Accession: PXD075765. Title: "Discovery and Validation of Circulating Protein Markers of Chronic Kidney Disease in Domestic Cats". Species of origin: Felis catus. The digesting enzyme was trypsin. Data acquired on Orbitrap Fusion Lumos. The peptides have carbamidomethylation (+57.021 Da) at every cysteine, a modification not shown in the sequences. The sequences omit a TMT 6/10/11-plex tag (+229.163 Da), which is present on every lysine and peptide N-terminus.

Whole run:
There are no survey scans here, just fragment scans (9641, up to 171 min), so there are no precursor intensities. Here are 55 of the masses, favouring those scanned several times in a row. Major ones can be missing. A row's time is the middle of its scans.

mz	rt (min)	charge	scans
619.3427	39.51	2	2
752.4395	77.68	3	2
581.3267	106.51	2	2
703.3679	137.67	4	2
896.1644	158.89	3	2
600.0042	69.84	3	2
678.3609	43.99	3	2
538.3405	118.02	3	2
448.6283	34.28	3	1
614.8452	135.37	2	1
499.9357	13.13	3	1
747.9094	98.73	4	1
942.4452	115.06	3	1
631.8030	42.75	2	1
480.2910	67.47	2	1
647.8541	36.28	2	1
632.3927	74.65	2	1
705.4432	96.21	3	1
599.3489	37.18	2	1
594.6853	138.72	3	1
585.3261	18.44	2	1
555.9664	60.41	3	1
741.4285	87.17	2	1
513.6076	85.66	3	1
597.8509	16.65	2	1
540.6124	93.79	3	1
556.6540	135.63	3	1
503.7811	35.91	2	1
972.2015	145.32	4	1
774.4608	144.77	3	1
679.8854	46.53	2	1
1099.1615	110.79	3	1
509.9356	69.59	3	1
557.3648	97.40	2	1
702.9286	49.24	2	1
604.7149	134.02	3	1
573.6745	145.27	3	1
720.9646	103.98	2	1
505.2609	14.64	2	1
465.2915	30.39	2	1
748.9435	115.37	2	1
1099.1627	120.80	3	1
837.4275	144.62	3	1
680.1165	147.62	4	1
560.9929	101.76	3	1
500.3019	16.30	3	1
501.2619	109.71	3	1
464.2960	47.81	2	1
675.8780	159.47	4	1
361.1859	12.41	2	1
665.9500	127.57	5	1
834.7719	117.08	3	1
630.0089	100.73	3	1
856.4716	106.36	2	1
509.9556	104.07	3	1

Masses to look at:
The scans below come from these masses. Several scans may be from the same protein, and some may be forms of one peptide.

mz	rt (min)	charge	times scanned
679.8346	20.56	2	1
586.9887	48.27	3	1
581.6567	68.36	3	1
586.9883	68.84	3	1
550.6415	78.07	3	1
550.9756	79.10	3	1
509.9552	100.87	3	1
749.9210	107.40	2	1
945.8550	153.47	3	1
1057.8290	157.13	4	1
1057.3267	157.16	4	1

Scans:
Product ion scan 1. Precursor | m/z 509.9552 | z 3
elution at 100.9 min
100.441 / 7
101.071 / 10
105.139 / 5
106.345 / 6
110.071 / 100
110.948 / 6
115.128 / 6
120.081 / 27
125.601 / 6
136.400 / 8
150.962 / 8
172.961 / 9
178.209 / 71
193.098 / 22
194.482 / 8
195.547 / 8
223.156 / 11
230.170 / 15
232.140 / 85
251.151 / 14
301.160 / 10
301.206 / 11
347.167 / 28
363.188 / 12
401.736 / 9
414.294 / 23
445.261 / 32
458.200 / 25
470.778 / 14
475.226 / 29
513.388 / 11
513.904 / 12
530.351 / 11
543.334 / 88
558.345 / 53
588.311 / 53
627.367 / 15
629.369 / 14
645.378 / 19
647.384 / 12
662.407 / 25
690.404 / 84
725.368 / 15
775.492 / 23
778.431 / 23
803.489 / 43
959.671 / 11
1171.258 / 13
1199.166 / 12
Assignments: {"Q immonium": 101.071, "H immonium": 110.071, "F immonium": 120.081, "internal LH-CO": 223.156, "whole tag": 230.170, "y2+": 232.140, "internal LH": 251.151, "b1+": 301.206, "y3+": 347.167, "y6++": 363.188, "b2+": 414.294, "y4-NH3+": 458.200, "b6++": 470.778, "y4+": 475.226, "b3+": 543.334, "y5+": 588.311, "a4+": 662.407, "b4+": 690.404, "y6+": 725.368, "a5+": 775.492, "b5+": 803.489}
Best hit: ALEFLHLQDGR 99%
From: Phosphatidylinositol-glycan-specific phospholipase D (GPLD1, A0ABI7ZE68)

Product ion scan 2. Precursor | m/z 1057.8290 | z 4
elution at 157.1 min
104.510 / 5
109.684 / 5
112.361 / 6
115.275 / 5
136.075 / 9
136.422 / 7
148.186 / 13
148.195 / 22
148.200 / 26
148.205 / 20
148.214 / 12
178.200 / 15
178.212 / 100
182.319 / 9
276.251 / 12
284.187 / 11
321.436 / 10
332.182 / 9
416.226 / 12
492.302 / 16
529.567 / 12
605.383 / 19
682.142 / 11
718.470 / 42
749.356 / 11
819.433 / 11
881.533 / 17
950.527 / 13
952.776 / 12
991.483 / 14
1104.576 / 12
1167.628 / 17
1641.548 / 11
Assignments: {"Y immonium": 136.075, "y4+": 416.226, "b2+": 492.302, "b3+": 605.383, "b4+": 718.470, "y7+": 749.356, "b5+": 881.533, "y9+": 991.483, "y10+": 1104.576, "b8+": 1167.628}
Best hit: VYLLYGNDLGLPPIDLDLDKEAHVILEGFEPSGR isolated at M+2 90%
From: Phosphatidylinositol-glycan-specific phospholipase D (GPLD1, A0ABI7ZE68)

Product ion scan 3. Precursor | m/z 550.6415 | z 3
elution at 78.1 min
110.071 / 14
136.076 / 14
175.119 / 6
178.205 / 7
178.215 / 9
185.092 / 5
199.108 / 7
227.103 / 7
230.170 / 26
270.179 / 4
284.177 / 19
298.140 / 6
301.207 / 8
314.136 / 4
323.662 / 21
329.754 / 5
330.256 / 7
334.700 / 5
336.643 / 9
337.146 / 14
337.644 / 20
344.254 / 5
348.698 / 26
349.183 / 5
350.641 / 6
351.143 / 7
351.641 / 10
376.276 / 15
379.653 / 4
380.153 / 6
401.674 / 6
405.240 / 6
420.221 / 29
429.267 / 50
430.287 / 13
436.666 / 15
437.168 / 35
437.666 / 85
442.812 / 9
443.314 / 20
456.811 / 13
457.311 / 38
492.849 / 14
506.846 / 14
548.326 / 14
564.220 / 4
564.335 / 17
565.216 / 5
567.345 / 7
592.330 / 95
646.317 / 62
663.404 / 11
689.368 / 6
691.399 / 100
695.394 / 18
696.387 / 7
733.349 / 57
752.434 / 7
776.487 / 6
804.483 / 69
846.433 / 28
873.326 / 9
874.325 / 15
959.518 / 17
Assignments: {"Y immonium": 136.076, "y1+": 175.119, "internal SP": 185.092, "internal PE-CO": 199.108, "internal PE": 227.103, "whole tag": 230.170, "internal PEA": 298.140, "b1+": 301.207, "internal SPE": 314.136, "y6++": 323.662, "y3+": 349.183, "y4+": 420.221, "b2+": 429.267, "a3+": 564.335, "b3+": 592.330, "y6+": 646.317, "a4+": 663.404, "b4+": 691.399, "y7+": 733.349, "a5+": 776.487, "b5+": 804.483, "y8+": 846.433, "y9+": 959.518}
Best hit: AQYVLISPEASSR 99%
From: Phosphatidylinositol-glycan-specific phospholipase D (GPLD1, A0ABI7ZE68)

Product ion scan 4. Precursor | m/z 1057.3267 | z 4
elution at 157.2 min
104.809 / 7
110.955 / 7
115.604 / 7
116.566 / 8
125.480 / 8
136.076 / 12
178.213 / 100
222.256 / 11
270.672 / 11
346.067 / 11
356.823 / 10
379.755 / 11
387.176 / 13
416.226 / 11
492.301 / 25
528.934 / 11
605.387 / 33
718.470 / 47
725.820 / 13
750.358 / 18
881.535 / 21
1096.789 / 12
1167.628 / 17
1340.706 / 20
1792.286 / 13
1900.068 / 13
Assignments: {"Y immonium": 136.076, "y4+": 416.226, "b2+": 492.301, "b3+": 605.387, "b4+": 718.470, "b5+": 881.535, "b8+": 1167.628, "y12+": 1340.706}
Best hit: VYLLYGNDLGLPPIDLDLDKEAHVILEGFEPSGR 60%; or another sequence or form 40%
From: Phosphatidylinositol-glycan-specific phospholipase D (GPLD1, A0ABI7ZE68), if the peptide is right

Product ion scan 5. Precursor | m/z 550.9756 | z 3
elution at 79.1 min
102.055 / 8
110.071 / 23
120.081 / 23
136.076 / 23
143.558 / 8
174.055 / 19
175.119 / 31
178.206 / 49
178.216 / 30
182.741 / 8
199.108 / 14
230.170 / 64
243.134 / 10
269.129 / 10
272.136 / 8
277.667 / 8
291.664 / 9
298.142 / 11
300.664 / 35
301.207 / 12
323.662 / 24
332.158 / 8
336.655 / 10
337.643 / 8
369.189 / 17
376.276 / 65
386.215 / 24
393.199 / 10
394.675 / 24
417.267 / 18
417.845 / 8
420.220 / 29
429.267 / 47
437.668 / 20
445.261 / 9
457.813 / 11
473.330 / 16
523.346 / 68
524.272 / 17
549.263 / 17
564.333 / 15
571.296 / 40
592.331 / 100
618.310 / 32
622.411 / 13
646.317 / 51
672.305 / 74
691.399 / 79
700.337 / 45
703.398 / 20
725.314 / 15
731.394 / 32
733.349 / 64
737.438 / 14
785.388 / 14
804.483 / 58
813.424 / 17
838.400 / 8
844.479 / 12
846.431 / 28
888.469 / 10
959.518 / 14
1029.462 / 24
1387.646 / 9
Assignments: {"E immonium": 102.055, "Y immonium": 136.076, "y1+": 175.119, "whole tag": 230.170, "internal PEA": 298.142, "b1+": 301.207, "y6++": 323.662, "y3-NH3+": 332.158, "y4+": 420.220, "b2+": 429.267, "y5+": 549.263, "a3+": 564.333, "b3+": 592.331, "y6+": 646.317, "b4+": 691.399, "y7+": 733.349, "b5+": 804.483, "y8+": 846.431, "y9+": 959.518}
Best hit: AQYVLISPEASSR isolated at M+1 99%
From: Phosphatidylinositol-glycan-specific phospholipase D (GPLD1, A0ABI7ZE68)

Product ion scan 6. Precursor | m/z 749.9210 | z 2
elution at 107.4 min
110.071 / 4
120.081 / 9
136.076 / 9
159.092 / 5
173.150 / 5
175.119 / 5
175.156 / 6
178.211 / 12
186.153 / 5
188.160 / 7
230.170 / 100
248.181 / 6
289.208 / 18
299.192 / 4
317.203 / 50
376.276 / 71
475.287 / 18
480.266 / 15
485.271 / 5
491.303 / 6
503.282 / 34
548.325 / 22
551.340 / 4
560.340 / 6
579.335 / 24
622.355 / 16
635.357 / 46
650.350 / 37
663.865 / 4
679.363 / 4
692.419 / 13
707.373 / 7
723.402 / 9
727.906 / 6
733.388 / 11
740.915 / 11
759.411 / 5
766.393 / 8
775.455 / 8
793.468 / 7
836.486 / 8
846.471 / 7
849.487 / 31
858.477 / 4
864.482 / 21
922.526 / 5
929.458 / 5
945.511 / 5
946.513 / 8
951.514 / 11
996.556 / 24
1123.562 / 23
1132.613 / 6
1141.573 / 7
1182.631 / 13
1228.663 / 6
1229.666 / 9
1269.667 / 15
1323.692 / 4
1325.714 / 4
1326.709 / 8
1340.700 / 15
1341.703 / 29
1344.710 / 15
Assignments: {"F immonium": 120.081, "W immonium": 159.092, "whole tag": 230.170, "a1+": 289.208, "b1+": 317.203, "y1+": 376.276, "a2+": 475.287, "b2-H2O+": 485.271, "y2+": 491.303, "b2+": 503.282, "y3+": 548.325, "a3+": 622.355, "y4+": 635.357, "b3+": 650.350, "b4-H2O+": 733.388, "p-H2O++": 740.915, "a5+": 836.486, "b5-H2O+": 846.471, "y6+": 849.487, "b5+": 864.482, "b6+": 951.514, "y7+": 996.556, "b8+": 1123.562, "y8+": 1182.631}
Best hit: SWFTISGDK 99%
From: Phosphatidylinositol-glycan-specific phospholipase D (GPLD1, A0ABI7ZE68)

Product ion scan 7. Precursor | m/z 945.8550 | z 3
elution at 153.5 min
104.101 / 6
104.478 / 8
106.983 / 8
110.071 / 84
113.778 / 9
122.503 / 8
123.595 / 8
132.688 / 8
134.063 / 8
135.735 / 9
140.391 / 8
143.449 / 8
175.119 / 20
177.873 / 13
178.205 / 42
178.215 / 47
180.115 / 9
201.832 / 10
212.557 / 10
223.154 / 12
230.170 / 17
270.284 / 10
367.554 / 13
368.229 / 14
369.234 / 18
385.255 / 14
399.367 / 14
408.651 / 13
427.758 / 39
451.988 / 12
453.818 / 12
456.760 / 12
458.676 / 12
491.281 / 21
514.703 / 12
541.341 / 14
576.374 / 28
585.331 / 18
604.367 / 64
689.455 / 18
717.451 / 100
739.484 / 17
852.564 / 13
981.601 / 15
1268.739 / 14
Assignments: {"H immonium": 110.071, "y1+": 175.119, "whole tag": 230.170, "y3-NH3+": 368.229, "y3+": 385.255, "b6++": 427.758, "b3+": 491.281, "a4+": 576.374, "b9++": 585.331, "b4+": 604.367, "a5+": 689.455, "b5+": 717.451, "y7+": 739.484, "y8+": 852.564, "y9+": 981.601}
Best hit: FGGILHLSDLDGDGLDEILVAAPLR 90%
From: Phosphatidylinositol-glycan-specific phospholipase D (GPLD1, A0ABI7ZE68)

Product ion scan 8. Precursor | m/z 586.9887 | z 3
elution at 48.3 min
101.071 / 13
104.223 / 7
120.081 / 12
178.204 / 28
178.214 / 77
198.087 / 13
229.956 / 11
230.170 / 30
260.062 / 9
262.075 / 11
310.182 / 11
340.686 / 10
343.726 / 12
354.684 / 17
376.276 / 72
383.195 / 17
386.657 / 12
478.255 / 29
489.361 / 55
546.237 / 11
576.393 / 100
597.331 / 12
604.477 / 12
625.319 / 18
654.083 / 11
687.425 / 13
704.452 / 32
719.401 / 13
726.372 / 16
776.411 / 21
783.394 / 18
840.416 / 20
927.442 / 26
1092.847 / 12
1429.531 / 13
Assignments: {"Q immonium": 101.071, "F immonium": 120.081, "whole tag": 230.170, "y4-H2O++": 343.726, "y1+": 376.276, "b2+": 478.255, "y2+": 489.361, "y3+": 576.393, "a3+": 597.331, "b3+": 625.319, "y4-NH3+": 687.425, "y4+": 704.452, "b4+": 726.372, "b6-CH4SO+": 776.411, "b5+": 783.394, "b6+": 840.416, "b7+": 927.442}
Best hit: TM(+15.99)FTGGSQQSLK 99%
From: Phosphatidylinositol-glycan-specific phospholipase D (GPLD1, A0ABI7ZE68)

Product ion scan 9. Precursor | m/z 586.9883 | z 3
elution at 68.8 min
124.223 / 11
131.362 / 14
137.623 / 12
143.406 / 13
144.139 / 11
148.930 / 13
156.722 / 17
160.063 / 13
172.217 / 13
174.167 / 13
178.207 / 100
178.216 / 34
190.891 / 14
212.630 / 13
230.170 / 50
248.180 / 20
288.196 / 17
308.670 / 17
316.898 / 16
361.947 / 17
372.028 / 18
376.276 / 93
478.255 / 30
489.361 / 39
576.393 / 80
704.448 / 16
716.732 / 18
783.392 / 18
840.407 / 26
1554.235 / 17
The same precursor as scan 8, but 21 min later. Shared peaks include that scan's b2+, b5+, b6+, y1+, y2+, y3+ and y4+.
Assignments: {"whole tag": 230.170, "y1+": 376.276, "b2+": 478.255, "y2+": 489.361, "y3+": 576.393, "y4+": 704.448, "b5+": 783.392, "b6+": 840.407}
Best hit: TM(+15.99)FTGGSQQSLK 99%
From: Phosphatidylinositol-glycan-specific phospholipase D (GPLD1, A0ABI7ZE68)

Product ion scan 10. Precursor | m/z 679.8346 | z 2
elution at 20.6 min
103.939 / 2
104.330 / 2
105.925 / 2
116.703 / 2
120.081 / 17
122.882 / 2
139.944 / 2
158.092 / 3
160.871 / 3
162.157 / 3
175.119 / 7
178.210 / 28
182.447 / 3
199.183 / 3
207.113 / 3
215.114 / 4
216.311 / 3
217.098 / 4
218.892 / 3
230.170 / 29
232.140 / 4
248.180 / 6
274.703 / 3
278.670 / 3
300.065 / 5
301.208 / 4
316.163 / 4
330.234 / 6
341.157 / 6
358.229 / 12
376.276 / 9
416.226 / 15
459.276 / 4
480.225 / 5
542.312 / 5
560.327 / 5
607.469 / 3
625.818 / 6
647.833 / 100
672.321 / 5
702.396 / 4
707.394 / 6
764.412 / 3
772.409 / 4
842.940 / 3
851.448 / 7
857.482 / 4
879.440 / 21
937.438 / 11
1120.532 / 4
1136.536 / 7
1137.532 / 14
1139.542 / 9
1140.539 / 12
Assignments: {"F immonium": 120.081, "y1-NH3+": 158.092, "y1+": 175.119, "y2-NH3+": 215.114, "whole tag": 230.170, "y2+": 232.140, "y3-NH3+": 316.163, "a1+": 330.234, "b1+": 358.229, "y4-CH4SO+": 416.226, "b2+": 459.276, "y4+": 480.225, "b3-H2O+": 542.312, "b3+": 560.327, "p-CH4SO++": 647.833, "b4+": 707.394, "b5+": 764.412, "a6+": 851.448, "b6+": 879.440, "y9-CH4SO+": 937.438}
Best hit: QTTFGDM(+15.99)TGR 98%
From: Phosphatidylinositol-glycan-specific phospholipase D (GPLD1, A0ABI7ZE68)

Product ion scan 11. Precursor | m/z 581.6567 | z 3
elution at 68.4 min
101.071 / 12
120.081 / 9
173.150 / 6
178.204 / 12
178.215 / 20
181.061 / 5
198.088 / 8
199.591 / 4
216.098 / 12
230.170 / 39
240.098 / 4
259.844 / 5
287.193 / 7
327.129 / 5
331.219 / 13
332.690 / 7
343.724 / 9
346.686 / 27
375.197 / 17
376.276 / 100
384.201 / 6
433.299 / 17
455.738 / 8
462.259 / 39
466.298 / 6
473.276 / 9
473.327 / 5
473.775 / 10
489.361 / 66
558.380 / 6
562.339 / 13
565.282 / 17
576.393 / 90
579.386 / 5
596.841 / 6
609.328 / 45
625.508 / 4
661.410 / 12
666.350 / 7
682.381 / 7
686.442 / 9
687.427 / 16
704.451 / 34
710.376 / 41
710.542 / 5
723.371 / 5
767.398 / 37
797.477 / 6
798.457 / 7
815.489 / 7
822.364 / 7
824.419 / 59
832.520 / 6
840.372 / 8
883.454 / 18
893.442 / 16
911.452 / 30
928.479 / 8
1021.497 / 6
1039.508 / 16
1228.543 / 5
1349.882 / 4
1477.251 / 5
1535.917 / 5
Relative to scan 9, the neutral mass is about 15.99 Da lighter. The peaks in common include that scan's y1+, y2+, y3+ and y4+. Shifted by that mass: that scan's b2+ to 462.259, b5+ to 767.398, b6+ to 824.419.
Assignments: {"Q immonium": 101.071, "F immonium": 120.081, "internal SQ-H2O": 198.088, "internal SQ": 216.098, "whole tag": 230.170, "b1+": 331.219, "y4-H2O++": 343.724, "y1+": 376.276, "b2+": 462.259, "y2+": 489.361, "y3-H2O+": 558.380, "y3+": 576.393, "b3+": 609.328, "a4+": 682.381, "y4-H2O+": 686.442, "y4-NH3+": 687.427, "y4+": 704.451, "b4+": 710.376, "b5+": 767.398, "y5-NH3+": 815.489, "b6+": 824.419, "a7+": 883.454, "b7-H2O+": 893.442, "b7+": 911.452, "b8-H2O+": 1021.497, "b8+": 1039.508}
Best hit: TMFTGGSQQSLK 99%
From: Phosphatidylinositol-glycan-specific phospholipase D (GPLD1, A0ABI7ZE68)

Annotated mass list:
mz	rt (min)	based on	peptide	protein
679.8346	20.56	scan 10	QTTFGDM(+15.99)TGR	GPLD1
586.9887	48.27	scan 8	TM(+15.99)FTGGSQQSLK	GPLD1
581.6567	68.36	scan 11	TMFTGGSQQSLK	GPLD1
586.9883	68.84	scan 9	TM(+15.99)FTGGSQQSLK	GPLD1
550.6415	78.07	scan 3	AQYVLISPEASSR	GPLD1
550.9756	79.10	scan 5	AQYVLISPEASSR isolated at M+1	GPLD1
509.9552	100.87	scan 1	ALEFLHLQDGR	GPLD1
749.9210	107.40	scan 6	SWFTISGDK	GPLD1
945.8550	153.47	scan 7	FGGILHLSDLDGDGLDEILVAAPLR	GPLD1
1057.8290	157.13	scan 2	VYLLYGNDLGLPPIDLDLDKEAHVILEGFEPSGR isolated at M+2	GPLD1
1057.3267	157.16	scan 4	VYLLYGNDLGLPPIDLDLDKEAHVILEGFEPSGR (uncertain)	GPLD1, if the peptide is right

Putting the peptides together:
- Scans 1, 2, 3, 5, 6, 7, 8, 9, 10 and 11: 7 peptides of Phosphatidylinositol-glycan-specific phospholipase D (GPLD1, A0ABI7ZE68). These scans cover residues 36-46, 351-362, 415-448, 633-641, 717-741, 764-773 and 786-798 of its 839 residues. Scan 4 may belong here too.